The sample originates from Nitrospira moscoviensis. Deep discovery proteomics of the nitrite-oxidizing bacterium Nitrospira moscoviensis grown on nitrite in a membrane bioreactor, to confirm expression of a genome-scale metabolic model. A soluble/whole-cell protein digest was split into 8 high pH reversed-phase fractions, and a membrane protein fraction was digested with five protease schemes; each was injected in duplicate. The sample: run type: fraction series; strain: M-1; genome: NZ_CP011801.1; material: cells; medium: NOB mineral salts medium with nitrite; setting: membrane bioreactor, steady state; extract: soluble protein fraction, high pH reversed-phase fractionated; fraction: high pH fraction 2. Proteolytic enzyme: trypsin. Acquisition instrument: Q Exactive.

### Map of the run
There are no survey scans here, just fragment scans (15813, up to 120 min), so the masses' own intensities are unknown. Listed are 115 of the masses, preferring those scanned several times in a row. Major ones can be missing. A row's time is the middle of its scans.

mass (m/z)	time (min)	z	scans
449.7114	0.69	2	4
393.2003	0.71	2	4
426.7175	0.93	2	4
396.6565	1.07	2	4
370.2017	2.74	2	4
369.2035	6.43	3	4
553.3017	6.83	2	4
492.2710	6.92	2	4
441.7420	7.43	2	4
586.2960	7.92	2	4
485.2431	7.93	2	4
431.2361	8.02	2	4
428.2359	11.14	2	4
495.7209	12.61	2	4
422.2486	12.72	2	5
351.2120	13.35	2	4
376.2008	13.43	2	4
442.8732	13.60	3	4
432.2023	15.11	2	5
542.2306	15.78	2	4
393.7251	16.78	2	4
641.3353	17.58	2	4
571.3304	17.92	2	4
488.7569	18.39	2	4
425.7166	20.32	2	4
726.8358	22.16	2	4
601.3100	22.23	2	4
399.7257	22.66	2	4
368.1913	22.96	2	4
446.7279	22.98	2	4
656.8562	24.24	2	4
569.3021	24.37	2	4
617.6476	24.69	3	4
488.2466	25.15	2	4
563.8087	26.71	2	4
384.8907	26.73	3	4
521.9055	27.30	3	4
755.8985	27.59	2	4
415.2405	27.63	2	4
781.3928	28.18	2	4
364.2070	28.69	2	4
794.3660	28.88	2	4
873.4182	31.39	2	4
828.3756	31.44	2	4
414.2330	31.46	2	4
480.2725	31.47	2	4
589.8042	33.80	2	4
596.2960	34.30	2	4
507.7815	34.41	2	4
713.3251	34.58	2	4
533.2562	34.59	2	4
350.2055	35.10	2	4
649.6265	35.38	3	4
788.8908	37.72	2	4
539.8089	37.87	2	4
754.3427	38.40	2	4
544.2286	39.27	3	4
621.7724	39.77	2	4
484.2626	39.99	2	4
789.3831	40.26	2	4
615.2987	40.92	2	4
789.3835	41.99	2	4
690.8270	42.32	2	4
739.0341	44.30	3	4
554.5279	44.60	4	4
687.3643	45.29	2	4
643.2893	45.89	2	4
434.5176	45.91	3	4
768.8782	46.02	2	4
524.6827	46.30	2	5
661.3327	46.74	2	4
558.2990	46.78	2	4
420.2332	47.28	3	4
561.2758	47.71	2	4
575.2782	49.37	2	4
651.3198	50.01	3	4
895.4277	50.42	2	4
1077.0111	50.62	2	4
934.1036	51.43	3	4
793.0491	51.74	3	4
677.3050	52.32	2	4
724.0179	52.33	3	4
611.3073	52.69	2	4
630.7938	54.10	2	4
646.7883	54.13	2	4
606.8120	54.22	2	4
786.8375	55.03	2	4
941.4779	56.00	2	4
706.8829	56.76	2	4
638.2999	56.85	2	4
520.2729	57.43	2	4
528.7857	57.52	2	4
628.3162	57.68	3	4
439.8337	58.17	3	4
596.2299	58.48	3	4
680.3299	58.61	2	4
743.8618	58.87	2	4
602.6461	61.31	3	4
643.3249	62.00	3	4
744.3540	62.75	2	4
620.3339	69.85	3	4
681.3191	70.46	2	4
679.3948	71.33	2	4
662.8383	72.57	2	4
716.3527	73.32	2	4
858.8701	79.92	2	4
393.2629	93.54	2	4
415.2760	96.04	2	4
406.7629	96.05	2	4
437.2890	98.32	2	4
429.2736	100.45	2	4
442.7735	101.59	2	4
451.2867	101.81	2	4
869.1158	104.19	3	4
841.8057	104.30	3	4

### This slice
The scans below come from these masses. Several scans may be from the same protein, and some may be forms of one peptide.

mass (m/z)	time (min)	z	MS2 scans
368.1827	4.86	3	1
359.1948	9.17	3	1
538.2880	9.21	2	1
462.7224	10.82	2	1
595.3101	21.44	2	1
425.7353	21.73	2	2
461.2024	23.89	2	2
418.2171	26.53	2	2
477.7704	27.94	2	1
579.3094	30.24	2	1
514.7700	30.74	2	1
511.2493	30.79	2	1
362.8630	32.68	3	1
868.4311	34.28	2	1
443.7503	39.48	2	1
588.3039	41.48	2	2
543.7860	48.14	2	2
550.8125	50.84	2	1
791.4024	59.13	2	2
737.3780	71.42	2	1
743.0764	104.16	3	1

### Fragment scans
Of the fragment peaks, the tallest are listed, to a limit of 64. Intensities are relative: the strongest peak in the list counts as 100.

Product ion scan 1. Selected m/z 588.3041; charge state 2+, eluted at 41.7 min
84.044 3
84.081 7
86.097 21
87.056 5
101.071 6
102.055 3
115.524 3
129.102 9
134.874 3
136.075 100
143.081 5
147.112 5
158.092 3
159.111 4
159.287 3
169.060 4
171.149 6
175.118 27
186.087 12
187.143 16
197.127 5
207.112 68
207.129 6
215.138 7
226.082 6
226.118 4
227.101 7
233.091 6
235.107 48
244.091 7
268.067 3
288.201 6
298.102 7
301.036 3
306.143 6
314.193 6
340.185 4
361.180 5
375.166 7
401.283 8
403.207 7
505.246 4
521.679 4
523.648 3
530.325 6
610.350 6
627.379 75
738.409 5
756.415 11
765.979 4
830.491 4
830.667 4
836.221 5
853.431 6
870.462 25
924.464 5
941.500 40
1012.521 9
Peptide: YAANEPEILR - confident
Protein: Methyltransferase domain-containing protein (NITMOv2_1081, A0A0K2GAA0)
Identified fragments:
84.044,imm E-H2O
86.097,imm L/I
87.056,imm N
102.055,imm E
136.075,imm Y
143.081,internal-AA
158.092,y1-NH3
175.118,y1
186.087,internal-AN
207.112,a2
226.082,internal-NE-H2O
227.101,internal-EP
235.107,b2
244.091,internal-NE
288.201,y2
306.143,b3
314.193,y5 2+
340.185,internal-PEI
401.283,y3
530.325,y4
610.350,y5-NH3
627.379,y5
738.409,y6-H2O
756.415,y6
853.431,y7-NH3
870.462,y7
941.500,y8

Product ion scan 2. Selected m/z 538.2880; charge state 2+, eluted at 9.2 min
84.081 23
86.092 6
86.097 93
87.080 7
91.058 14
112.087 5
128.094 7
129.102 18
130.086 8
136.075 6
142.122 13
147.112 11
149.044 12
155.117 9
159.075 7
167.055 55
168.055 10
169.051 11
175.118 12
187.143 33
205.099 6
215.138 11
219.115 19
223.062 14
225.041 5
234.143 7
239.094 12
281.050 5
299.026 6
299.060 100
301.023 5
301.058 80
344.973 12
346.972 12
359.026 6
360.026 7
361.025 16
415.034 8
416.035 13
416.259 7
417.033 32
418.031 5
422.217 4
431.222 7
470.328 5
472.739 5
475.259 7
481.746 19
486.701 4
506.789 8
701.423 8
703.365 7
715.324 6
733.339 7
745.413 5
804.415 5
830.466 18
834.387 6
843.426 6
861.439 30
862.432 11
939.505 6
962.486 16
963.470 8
Peptide: ITGTIDRGDK - confident
Protein: DNA polymerase III subunit alpha (dnaE, A0A0K2GC83)
Identified fragments:
84.081,imm K-NH3
86.097,imm L/I
112.087,imm R-NH3
129.102,y1-H2O
130.086,y1-NH3
147.112,y1
187.143,a2
215.138,b2
422.217,y8-H2O 2+
431.222,y8 2+
472.739,y9-H2O 2+
475.259,y4
481.746,y9 2+
703.365,y6
804.415,y7
843.426,y8-H2O
861.439,y8
962.486,y9

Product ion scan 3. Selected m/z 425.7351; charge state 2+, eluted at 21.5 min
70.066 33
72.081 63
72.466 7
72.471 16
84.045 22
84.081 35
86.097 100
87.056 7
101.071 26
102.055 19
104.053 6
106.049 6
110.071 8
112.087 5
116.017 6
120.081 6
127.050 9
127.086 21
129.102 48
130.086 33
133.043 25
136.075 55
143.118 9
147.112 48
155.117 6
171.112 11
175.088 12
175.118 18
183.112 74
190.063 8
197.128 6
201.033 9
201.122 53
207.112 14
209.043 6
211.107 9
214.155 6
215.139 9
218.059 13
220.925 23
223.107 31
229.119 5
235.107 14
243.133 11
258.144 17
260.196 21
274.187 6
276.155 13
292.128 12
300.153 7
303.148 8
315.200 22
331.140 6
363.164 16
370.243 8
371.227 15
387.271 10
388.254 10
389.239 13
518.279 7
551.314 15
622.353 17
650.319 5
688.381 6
Peptide: EVAYQIK - confident
Protein: Ribonuclease G (rng, A0A0K2G8M1)
Identified fragments:
72.081,imm V
84.045,imm E-H2O
84.081,imm K-NH3
86.097,imm L/I
101.071,imm Q
102.055,a1
129.102,y1-H2O
130.086,y1-NH3
136.075,imm Y
147.112,y1
201.122,a2
211.107,b2-H2O
229.119,b2
260.196,y2
300.153,b3
363.164,internal-AYQ
370.243,y3-H2O
371.227,y3-NH3
388.254,y3
551.314,y4
622.353,y5

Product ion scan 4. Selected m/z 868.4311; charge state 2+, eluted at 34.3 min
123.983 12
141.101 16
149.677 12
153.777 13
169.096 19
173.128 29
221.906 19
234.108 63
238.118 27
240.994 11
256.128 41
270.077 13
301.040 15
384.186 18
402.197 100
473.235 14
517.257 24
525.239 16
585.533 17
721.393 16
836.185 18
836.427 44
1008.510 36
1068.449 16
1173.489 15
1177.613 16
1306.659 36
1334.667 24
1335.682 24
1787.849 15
Peptide: RPQPEIN[Deamidated]ATPASAPASQ - fairly confident
Protein: Lipoprotein SmpA/OmlA domain-containing protein (NITMOv2_4555, A0A0K2GJA1)
Identified fragments:
141.101,internal-PA-CO
169.096,internal-PA
234.108,y2
238.118,internal-PAS-H2O
256.128,internal-PAS
384.186,y4-H2O
402.197,y4
473.235,y5
721.393,b6
836.427,b7
1008.510,b9
1334.667,b13
1335.682,b13 iso1

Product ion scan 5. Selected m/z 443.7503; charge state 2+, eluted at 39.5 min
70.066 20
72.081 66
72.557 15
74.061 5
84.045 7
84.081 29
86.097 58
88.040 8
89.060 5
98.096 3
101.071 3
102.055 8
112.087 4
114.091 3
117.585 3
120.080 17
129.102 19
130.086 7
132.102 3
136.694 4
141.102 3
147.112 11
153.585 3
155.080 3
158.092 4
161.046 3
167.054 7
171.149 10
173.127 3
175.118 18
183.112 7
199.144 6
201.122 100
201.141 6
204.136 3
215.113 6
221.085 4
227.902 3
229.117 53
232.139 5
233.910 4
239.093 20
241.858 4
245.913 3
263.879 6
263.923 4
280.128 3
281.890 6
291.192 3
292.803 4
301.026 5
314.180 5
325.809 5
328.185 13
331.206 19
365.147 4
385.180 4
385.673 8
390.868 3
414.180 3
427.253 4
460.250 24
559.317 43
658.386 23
Peptide: DLVVEVGR - confident
Protein: Peptidase M48 domain-containing protein (NITMOv2_1069, A0A0K2G986)
Identified fragments:
72.081,imm V
84.045,imm E-H2O
86.097,imm L/I
88.040,a1
102.055,imm E
112.087,imm R-NH3
158.092,y1-NH3
171.149,internal-VV-CO
175.118,y1
199.144,internal-VV
201.122,a2
215.113,y2-NH3
229.117,b2
232.139,y2
314.180,y3-NH3
328.185,b3
331.206,y3
427.253,b4
460.250,y4
559.317,y5
658.386,y6

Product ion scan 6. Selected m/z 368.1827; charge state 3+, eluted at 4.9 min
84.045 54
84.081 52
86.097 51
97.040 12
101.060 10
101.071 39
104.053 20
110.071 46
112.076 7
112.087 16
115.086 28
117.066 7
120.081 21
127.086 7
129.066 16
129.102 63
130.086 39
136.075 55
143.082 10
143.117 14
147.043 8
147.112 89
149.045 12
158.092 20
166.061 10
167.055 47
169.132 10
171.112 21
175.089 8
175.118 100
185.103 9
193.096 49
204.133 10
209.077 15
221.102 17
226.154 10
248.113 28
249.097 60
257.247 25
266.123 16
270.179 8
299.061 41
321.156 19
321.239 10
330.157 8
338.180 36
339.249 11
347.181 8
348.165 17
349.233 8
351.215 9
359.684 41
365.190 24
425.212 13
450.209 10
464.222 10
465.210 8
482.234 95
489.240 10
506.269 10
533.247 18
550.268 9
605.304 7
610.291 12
Peptide: QHVQGAGSYR - confident
Protein: Squalene--hopene cyclase (shc, A0A0K2G895)
Identified fragments:
84.045,imm Q-NH3
101.071,a1
110.071,imm H
112.087,imm R-NH3
129.066,internal-GA
136.075,imm Y
158.092,y1-NH3
175.118,y1
248.113,b2-H2O
249.097,b2-NH3
266.123,b2
321.156,y2-NH3
338.180,y2
347.181,b3-H2O
348.165,b3-NH3
365.190,b3
425.212,y3
464.222,y4-H2O
465.210,y4-NH3
482.234,y4
533.247,b5-NH3
550.268,b5
610.291,y6

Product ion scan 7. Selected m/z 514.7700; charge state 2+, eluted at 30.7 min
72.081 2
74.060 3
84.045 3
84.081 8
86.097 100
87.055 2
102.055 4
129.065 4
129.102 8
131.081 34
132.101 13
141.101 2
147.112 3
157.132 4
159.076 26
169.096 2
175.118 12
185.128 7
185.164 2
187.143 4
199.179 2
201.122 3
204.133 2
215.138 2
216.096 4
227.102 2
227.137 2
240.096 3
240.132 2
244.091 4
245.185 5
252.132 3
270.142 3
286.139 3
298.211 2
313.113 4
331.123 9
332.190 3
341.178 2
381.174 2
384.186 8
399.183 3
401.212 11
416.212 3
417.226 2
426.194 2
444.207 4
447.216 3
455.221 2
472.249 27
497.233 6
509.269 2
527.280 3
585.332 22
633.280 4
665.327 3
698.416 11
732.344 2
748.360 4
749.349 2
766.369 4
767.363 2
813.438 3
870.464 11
Peptide: SAGDLIAPER - confident
Protein: DNA polymerase III subunit alpha (dnaE, A0A0K2GC83)
Identified fragments:
84.045,imm E-H2O
86.097,imm L/I
102.055,imm E
129.065,internal-AG
131.081,a2
141.101,internal-AP-CO
157.132,internal-IA-CO
159.076,b2
169.096,internal-AP
175.118,y1
185.128,internal-IA
216.096,b3
227.102,internal-PE
244.091,internal-AGD
286.139,internal-GDL
298.211,internal-LIA
313.113,b4-H2O
331.123,b4
384.186,y3-NH3
401.212,y3
416.212,a5
426.194,b5-H2O
444.207,b5
455.221,y4-NH3
472.249,y4
585.332,y5
698.416,y6
813.438,y7
870.464,y8

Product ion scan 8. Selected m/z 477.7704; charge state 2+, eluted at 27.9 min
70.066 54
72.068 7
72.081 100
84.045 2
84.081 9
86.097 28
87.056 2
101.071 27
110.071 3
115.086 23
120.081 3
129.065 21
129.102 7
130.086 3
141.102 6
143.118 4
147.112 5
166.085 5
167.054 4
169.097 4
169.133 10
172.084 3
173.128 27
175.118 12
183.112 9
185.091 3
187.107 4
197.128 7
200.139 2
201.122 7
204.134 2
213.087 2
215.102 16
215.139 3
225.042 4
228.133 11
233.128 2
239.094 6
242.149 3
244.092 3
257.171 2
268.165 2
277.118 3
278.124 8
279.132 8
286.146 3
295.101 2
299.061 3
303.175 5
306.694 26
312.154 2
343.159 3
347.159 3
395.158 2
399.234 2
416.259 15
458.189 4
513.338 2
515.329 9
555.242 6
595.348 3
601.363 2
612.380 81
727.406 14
Peptide: GAVDPVLQR - confident
Protein: TMEM205-like domain-containing protein (NITMOv2_0140, A0A0K2G6M3)
Identified fragments:
70.066,imm P
72.081,imm V
84.045,imm Q-NH3
86.097,imm L/I
101.071,a2
129.065,b2
169.133,internal-PV-CO
175.118,y1
185.091,internal-DP-CO
187.107,internal-VD-CO
197.128,internal-PV
200.139,a3
213.087,internal-DP
215.102,internal-VD
228.133,b3
242.149,internal-LQ
303.175,y2
306.694,y5 2+
312.154,internal-VDP
343.159,b4
399.234,y3-NH3
416.259,y3
515.329,y4
595.348,y5-NH3
612.380,y5
727.406,y6

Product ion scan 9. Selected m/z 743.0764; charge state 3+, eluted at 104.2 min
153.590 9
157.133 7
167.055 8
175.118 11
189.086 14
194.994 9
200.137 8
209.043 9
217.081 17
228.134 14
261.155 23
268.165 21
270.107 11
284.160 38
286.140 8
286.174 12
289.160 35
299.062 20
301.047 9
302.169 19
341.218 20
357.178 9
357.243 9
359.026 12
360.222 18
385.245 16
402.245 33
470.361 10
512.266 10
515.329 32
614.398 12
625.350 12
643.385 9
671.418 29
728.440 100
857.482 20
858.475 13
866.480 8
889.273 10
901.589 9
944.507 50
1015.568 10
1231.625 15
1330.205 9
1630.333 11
Peptide: STLLNIIAGLDTASEGGVLLGGR - confident
Protein: ABC transporter, ATP-binding protein NrtD (NITMOv2_1273, A0A0K2G9Q5)
Identified fragments:
175.118,y1
189.086,b2
217.081,internal-DT
228.134,internal-LN
284.160,b3-H2O
286.140,internal-GLD
289.160,y3
302.169,b3
341.218,internal-LLN
357.178,internal-AGLD
402.245,y4
512.266,b5-NH3
515.329,y5
614.398,y6
625.350,b6-NH3
671.418,y7
728.440,y8
857.482,y9
944.507,y10
1231.625,y13

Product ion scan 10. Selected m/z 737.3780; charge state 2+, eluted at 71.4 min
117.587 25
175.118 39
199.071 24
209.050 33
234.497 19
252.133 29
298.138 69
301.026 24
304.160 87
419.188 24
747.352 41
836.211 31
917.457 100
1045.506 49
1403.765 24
Peptide: ESVLQGIQSLDER - fairly confident
Protein: Putative Murein hydrolase EnvC (NITMOv2_3559, A0A0K2GG90)
Identified fragments:
175.118,y1
199.071,b2-H2O
298.138,b3-H2O
304.160,y2
419.188,y3
747.352,y6
917.457,y8
1045.506,y9

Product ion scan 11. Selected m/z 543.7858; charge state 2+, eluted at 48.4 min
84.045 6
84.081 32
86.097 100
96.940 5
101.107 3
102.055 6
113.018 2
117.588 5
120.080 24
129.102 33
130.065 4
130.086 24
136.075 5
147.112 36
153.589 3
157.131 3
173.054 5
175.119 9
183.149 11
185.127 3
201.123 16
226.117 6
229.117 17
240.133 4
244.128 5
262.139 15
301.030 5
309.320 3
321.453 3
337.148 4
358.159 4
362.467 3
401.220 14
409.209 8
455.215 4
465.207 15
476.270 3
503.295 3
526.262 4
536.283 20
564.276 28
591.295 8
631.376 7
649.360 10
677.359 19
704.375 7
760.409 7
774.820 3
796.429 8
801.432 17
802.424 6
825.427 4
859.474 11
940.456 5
Peptide: GDLPLDESLK - confident
Protein: Exodeoxyribonuclease 7 small subunit (xseB, A0A0K2GIV3)
Identified fragments:
84.045,imm E-H2O
84.081,imm K-NH3
86.097,imm L/I
101.107,imm K
102.055,imm E
129.102,y1-H2O
130.086,y1-NH3
147.112,y1
173.054,b2
358.159,internal-LDE
401.220,y7 2+
476.270,y4
591.295,y5
704.375,y6
801.432,y7
940.456,b9

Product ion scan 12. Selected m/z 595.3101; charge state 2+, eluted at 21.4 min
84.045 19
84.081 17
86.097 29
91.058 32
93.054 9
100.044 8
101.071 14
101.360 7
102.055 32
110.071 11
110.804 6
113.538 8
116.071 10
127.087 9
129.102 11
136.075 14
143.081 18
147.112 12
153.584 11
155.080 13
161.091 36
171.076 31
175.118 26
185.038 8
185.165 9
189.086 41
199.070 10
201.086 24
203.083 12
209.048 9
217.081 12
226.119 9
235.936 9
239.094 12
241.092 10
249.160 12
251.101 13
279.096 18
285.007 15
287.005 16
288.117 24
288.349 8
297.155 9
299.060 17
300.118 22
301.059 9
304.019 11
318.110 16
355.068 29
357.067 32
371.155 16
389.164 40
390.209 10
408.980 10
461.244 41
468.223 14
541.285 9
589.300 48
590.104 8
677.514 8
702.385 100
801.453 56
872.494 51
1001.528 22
Peptide: TSEAVLQASQR - confident
Protein: Oxygen sensor histidine kinase NreB (NITMOv2_4018, A0A0K2GII0)
Identified fragments:
84.045,imm E-H2O
86.097,imm L/I
101.071,imm Q
102.055,imm E
161.091,a2
171.076,b2-H2O
175.118,y1
189.086,b2
199.070,internal-SE-H2O
201.086,internal-EA
217.081,internal-SE
288.117,internal-SEA
300.118,b3-H2O
371.155,b4-H2O
389.164,b4
390.209,y3
461.244,y4
589.300,y5
702.385,y6
801.453,y7
872.494,y8
1001.528,y9

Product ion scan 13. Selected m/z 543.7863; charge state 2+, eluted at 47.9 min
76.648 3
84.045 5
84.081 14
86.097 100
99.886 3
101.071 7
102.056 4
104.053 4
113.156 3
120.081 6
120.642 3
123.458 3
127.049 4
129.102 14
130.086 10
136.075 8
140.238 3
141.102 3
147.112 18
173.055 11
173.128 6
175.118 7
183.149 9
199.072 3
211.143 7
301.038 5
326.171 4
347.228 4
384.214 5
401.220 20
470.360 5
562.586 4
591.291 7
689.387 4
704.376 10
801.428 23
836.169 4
Same precursor as scan 11 and at about the same time. Shared peaks include that scan's b2, y1, y5, y6, y7 and y7 2+.
Peptide: GDLPLDESLK - confident
Protein: Exodeoxyribonuclease 7 small subunit (xseB, A0A0K2GIV3)
Identified fragments:
84.045,imm E-H2O
84.081,imm K-NH3
86.097,imm L/I
102.056,imm E
129.102,y1-H2O
130.086,y1-NH3
147.112,y1
173.055,b2
183.149,internal-LP-CO
211.143,internal-LP
326.171,internal-DLP
347.228,y3
401.220,y7 2+
591.291,y5
704.376,y6
801.428,y7

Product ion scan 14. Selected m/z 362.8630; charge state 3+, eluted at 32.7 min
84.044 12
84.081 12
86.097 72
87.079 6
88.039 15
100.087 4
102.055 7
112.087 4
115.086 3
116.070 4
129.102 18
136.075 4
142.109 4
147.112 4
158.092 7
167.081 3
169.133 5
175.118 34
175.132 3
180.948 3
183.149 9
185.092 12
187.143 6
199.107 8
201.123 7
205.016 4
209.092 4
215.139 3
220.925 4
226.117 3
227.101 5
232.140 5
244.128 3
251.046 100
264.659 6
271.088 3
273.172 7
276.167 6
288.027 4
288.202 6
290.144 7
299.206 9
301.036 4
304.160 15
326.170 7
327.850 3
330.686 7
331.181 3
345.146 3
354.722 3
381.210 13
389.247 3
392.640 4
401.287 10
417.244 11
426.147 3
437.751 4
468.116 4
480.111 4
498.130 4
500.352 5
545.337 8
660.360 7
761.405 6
Peptide: DPITDKIER - confident
Protein: Putative Murein hydrolase EnvC (NITMOv2_3559, A0A0K2GG90)
Identified fragments:
84.044,imm E-H2O
84.081,imm K-NH3
86.097,imm L/I
88.039,a1
102.055,imm E
112.087,imm R-NH3
158.092,y1-NH3
175.118,y1
185.092,a2
187.143,internal-IT-CO
215.139,internal-IT
244.128,internal-DK
264.659,y4-NH3 2+
273.172,y4 2+
304.160,y2
326.170,b3
330.686,y5 2+
381.210,y6 2+
417.244,y3
437.751,y7 2+
545.337,y4
660.360,y5
761.405,y6

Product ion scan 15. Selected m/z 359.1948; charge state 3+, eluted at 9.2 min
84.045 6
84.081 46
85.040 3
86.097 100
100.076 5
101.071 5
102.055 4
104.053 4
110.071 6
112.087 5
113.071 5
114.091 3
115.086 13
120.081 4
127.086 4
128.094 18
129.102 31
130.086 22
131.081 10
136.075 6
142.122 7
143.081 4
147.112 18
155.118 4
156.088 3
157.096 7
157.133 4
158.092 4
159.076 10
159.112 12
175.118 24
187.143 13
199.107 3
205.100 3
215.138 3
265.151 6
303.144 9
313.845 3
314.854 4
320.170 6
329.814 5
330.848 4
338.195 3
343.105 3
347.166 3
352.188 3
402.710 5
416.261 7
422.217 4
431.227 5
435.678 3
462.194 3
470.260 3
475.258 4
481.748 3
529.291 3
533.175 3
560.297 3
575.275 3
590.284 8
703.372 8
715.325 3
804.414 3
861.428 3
The same neutral mass as scan 2, in a different charge state and at about the same time. Shared peaks include scan 2's b2, y1, y4, y6, y7, y8, y8 2+ and y9 2+.
Peptide: ITGTIDRGDK - confident
Protein: DNA polymerase III subunit alpha (dnaE, A0A0K2GC83)
Identified fragments:
84.081,imm K-NH3
86.097,imm L/I
112.087,imm R-NH3
129.102,y1-H2O
130.086,y1-NH3
147.112,y1
187.143,a2
215.138,b2
352.188,y6 2+
402.710,y7 2+
422.217,y8-H2O 2+
431.227,y8 2+
475.258,y4
481.748,y9 2+
590.284,y5
703.372,y6
804.414,y7
861.428,y8

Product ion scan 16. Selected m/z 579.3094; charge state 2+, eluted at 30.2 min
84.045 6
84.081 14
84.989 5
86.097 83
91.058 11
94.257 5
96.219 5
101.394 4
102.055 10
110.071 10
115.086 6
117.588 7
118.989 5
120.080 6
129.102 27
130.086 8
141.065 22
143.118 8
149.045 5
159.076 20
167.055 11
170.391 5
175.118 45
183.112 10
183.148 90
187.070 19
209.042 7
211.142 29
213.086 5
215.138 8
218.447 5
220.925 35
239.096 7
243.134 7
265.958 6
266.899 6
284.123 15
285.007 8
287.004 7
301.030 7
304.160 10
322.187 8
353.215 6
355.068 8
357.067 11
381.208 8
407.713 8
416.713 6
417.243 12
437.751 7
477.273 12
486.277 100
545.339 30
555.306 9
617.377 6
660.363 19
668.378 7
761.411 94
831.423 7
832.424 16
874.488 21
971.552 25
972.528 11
Relative to scan 14, this peptide measures about 71.04 Da heavier. Shared peaks include that scan's y1, y2, y3, y4, y5, y6, y6 2+ and y7 2+.
Peptide: ADPITDKIER - confident
Protein: Putative Murein hydrolase EnvC (NITMOv2_3559, A0A0K2GG90)
Identified fragments:
84.045,imm E-H2O
84.081,imm K-NH3
86.097,imm L/I
102.055,imm E
159.076,a2
175.118,y1
183.148,internal-PI-CO
187.070,b2
211.142,internal-PI
213.086,internal-DP
215.138,internal-IT
243.134,internal-IE
284.123,b3
304.160,y2
381.208,y6 2+
417.243,y3
437.751,y7 2+
477.273,y8-H2O 2+
486.277,y8 2+
545.339,y4
660.363,y5
761.411,y6
874.488,y7
971.552,y8

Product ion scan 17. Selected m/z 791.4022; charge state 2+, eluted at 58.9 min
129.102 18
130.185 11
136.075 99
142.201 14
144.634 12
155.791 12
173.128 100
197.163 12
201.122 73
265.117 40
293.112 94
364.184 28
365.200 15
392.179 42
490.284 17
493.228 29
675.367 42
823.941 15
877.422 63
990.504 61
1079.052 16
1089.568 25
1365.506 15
Peptide: TVYEVISDGQETIK - confident
Protein: Energy-dependent translational throttle protein EttA (yjjK, A0A0K2GK24)
Identified fragments:
129.102,y1-H2O
136.075,imm Y
173.128,a2
201.122,b2
265.117,internal-YE-CO
293.112,internal-YE
364.184,b3
392.179,internal-VYE
490.284,y4
493.228,b4
675.367,y6
877.422,y8
990.504,y9
1089.568,y10

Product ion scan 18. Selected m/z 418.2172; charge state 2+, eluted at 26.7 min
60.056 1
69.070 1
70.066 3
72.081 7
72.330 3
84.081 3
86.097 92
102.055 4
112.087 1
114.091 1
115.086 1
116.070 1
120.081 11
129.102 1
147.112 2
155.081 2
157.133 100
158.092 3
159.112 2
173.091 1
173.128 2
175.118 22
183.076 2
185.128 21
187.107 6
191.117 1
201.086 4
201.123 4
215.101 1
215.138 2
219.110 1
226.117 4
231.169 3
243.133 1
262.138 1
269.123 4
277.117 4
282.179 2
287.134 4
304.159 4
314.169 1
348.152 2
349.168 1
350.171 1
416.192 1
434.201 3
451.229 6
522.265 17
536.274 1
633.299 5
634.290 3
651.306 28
Peptide: AIEAFER - confident
Protein: Peptidase M48 domain-containing protein (NITMOv2_1069, A0A0K2G986)
Identified fragments:
86.097,imm L/I
102.055,imm E
112.087,imm R-NH3
120.081,imm F
157.133,a2
158.092,y1-NH3
173.091,internal-EA-CO
175.118,y1
183.076,internal-EA-H2O
185.128,b2
191.117,internal-AF-CO
201.086,internal-EA
215.138,internal-IE-CO
219.110,internal-AF
243.133,internal-IE
277.117,internal-FE
287.134,y2-NH3
304.159,y2
314.169,b3
348.152,internal-EAF
434.201,y3-NH3
451.229,y3
522.265,y4
633.299,y5-H2O
651.306,y5

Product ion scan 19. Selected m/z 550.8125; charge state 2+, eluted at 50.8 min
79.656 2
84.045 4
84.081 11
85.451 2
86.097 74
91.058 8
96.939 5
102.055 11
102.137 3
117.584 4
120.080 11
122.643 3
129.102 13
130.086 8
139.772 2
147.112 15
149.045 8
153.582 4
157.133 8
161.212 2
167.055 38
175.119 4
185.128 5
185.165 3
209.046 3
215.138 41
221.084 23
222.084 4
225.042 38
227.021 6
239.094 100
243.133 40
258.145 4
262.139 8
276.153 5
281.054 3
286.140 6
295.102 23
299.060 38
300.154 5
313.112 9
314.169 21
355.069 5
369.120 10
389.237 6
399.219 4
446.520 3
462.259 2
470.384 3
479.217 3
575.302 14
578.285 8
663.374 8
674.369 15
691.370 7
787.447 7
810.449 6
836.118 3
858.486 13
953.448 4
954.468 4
Peptide: LEAIVGELEK - confident
Protein: Exodeoxyribonuclease 7 small subunit (xseB, A0A0K2GIV3)
Identified fragments:
84.045,imm E-H2O
84.081,imm K-NH3
86.097,imm L/I
102.055,imm E
129.102,y1-H2O
130.086,y1-NH3
147.112,y1
215.138,a2
243.133,b2
258.145,y2-H2O
276.153,y2
286.140,internal-VGE
300.154,internal-GEL
314.169,b3
389.237,y3
399.219,internal-IVGE
575.302,y5
674.369,y6
787.447,y7
858.486,y8

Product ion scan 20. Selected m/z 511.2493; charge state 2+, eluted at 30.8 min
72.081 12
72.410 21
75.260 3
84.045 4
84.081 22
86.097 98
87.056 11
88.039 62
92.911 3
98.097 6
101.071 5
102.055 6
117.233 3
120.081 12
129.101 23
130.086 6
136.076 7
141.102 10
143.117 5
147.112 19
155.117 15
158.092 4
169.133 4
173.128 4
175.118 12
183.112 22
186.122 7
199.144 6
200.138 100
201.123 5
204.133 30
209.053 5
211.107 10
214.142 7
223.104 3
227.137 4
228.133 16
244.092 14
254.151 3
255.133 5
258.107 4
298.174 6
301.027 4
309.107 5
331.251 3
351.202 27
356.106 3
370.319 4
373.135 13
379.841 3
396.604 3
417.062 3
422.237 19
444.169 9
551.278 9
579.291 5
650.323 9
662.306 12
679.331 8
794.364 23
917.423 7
Peptide: NLDQEAFGK - confident
Protein: TMEM205-like domain-containing protein (NITMOv2_0140, A0A0K2G6M3)
Identified fragments:
84.045,imm E-H2O
84.081,imm K-NH3
86.097,imm L/I
87.056,a1
88.039,imm D
101.071,imm Q
102.055,imm E
120.081,imm F
129.101,y1-H2O
130.086,y1-NH3
147.112,y1
186.122,y2-H2O
200.138,a2
204.133,y2
211.107,b2-NH3
228.133,b2
244.092,internal-DQ
258.107,internal-QE
351.202,y3
373.135,internal-DQE
422.237,y4
444.169,internal-DQEA
551.278,y5
662.306,y6-NH3
679.331,y6
794.364,y7

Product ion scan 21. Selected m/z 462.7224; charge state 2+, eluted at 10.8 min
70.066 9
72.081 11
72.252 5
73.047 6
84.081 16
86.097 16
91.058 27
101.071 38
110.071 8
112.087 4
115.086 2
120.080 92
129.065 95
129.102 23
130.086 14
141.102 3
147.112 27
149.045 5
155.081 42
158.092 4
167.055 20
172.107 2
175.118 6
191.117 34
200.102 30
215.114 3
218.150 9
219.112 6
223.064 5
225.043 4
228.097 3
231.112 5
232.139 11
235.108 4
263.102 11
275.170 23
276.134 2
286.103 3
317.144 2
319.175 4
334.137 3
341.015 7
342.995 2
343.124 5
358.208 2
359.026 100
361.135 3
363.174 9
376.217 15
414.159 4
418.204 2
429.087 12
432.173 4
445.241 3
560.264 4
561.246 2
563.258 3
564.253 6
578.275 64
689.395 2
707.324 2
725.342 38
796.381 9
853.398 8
Peptide: AGAFDSTGAK - confident
Protein: DNA polymerase III subunit alpha (dnaE, A0A0K2GC83)
Identified fragments:
84.081,imm K-NH3
101.071,a2
120.080,imm F
129.065,b2
129.102,y1-H2O
130.086,y1-NH3
147.112,y1
172.107,a3
191.117,internal-AF-CO
200.102,b3
218.150,y2
219.112,internal-AF
235.108,internal-FD-CO
263.102,internal-FD
275.170,y3
276.134,internal-GAF
317.144,internal-STGA
334.137,internal-AFD
358.208,y4-H2O
361.135,internal-DSTG
363.174,y7 2+
376.217,y4
445.241,y5-H2O
560.264,y6-H2O
561.246,y6-NH3
578.275,y6
725.342,y7
796.381,y8
853.398,y9

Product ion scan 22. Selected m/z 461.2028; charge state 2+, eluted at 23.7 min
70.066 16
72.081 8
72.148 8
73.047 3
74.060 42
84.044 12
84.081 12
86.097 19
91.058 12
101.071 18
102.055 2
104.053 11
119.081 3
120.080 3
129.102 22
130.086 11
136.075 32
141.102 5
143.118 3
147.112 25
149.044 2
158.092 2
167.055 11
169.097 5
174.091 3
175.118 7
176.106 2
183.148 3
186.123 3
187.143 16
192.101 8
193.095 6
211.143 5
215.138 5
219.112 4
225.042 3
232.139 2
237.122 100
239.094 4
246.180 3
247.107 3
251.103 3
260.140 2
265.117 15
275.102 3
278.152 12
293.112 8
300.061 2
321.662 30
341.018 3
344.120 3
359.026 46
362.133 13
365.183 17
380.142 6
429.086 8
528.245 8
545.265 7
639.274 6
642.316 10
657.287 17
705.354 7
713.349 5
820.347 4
Peptide: TYEYSMK - confident
Protein: Peptidase M48 domain-containing protein (NITMOv2_1069, A0A0K2G986)
Identified fragments:
74.060,a1
84.044,imm E-H2O
84.081,imm K-NH3
102.055,imm E
104.053,imm M
129.102,y1-H2O
130.086,y1-NH3
136.075,imm Y
147.112,y1
237.122,a2
247.107,b2-H2O
251.103,internal-YS
260.140,y2-H2O
265.117,b2
275.102,internal-YE-H2O
278.152,y2
293.112,internal-YE
362.133,internal-EYS-H2O
365.183,y3
380.142,internal-EYS
528.245,y4
639.274,y5-H2O
657.287,y5
820.347,y6

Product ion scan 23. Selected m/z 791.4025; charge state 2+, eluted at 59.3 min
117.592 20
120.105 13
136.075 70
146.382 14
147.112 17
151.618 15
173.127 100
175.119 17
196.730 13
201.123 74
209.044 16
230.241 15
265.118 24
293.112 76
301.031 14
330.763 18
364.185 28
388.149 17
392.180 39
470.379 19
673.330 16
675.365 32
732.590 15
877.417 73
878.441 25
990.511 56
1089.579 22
Same precursor as scan 17 and at about the same time. Recurring here: scan 17's b2, b3, y6, y8, y9 and y10.
Peptide: TVYEVISDGQETIK - confident
Protein: Energy-dependent translational throttle protein EttA (yjjK, A0A0K2GK24)
Identified fragments:
136.075,imm Y
147.112,y1
173.127,a2
201.123,b2
265.118,internal-YE-CO
293.112,internal-YE
364.185,b3
392.180,internal-VYE
675.365,y6
877.417,y8
990.511,y9
1089.579,y10

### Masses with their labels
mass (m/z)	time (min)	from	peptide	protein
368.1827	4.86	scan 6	QHVQGAGSYR	shc
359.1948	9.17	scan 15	ITGTIDRGDK	dnaE
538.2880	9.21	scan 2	ITGTIDRGDK	dnaE
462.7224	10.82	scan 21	AGAFDSTGAK	dnaE
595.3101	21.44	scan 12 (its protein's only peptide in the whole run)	TSEAVLQASQR	Oxygen sensor histidine kinase NreB (A0A0K2GII0) (rests on one peptide)
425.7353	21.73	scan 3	EVAYQIK	rng
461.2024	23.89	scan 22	TYEYSMK	Peptidase M48 domain-containing protein (A0A0K2G986)
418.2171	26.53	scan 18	AIEAFER	Peptidase M48 domain-containing protein (A0A0K2G986)
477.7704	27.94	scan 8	GAVDPVLQR	TMEM205-like domain-containing protein (A0A0K2G6M3)
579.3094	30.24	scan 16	ADPITDKIER	Putative Murein hydrolase EnvC (A0A0K2GG90)
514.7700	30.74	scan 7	SAGDLIAPER	dnaE
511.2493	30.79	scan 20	NLDQEAFGK	TMEM205-like domain-containing protein (A0A0K2G6M3)
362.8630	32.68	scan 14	DPITDKIER	Putative Murein hydrolase EnvC (A0A0K2GG90)
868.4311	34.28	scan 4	RPQPEIN[Deamidated]ATPASAPASQ	Lipoprotein SmpA/OmlA domain-containing protein (A0A0K2GJA1)
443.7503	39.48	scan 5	DLVVEVGR	Peptidase M48 domain-containing protein (A0A0K2G986)
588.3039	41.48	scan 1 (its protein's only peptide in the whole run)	YAANEPEILR	Methyltransferase domain-containing protein (A0A0K2GAA0) (rests on one peptide)
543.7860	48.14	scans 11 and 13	GDLPLDESLK	xseB
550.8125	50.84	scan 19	LEAIVGELEK	xseB
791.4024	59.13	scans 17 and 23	TVYEVISDGQETIK	yjjK
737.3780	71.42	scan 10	ESVLQGIQSLDER	Putative Murein hydrolase EnvC (A0A0K2GG90)
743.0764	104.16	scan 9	STLLNIIAGLDTASEGGVLLGGR	ABC transporter, ATP-binding protein NrtD (A0A0K2G9Q5)

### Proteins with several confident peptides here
- Scans 2, 7, 15 and 21: 3 peptides of DNA polymerase III subunit alpha (dnaE, A0A0K2GC83). These scans cover residues 878-887, 1033-1042 and 1046-1055 of its 1153 residues.
- Scans 5, 18 and 22: 3 peptides of Peptidase M48 domain-containing protein (NITMOv2_1069, A0A0K2G986). These scans cover residues 198-204, 301-308 and 390-396 of its 420 residues.
- Scans 8 and 20: 2 peptides of TMEM205-like domain-containing protein (NITMOv2_0140, A0A0K2G6M3). These scans cover residues 34-42 and 118-126 of its 155 residues.
- Scans 10, 14 and 16: 3 peptides of Putative Murein hydrolase EnvC (NITMOv2_3559, A0A0K2GG90). These scans cover residues 25-34 and 61-73 of its 393 residues.
- Scans 11, 13 and 19: 2 peptides of Exodeoxyribonuclease 7 small subunit (xseB, A0A0K2GIV3). These scans cover residues 13-32 of its 84 residues.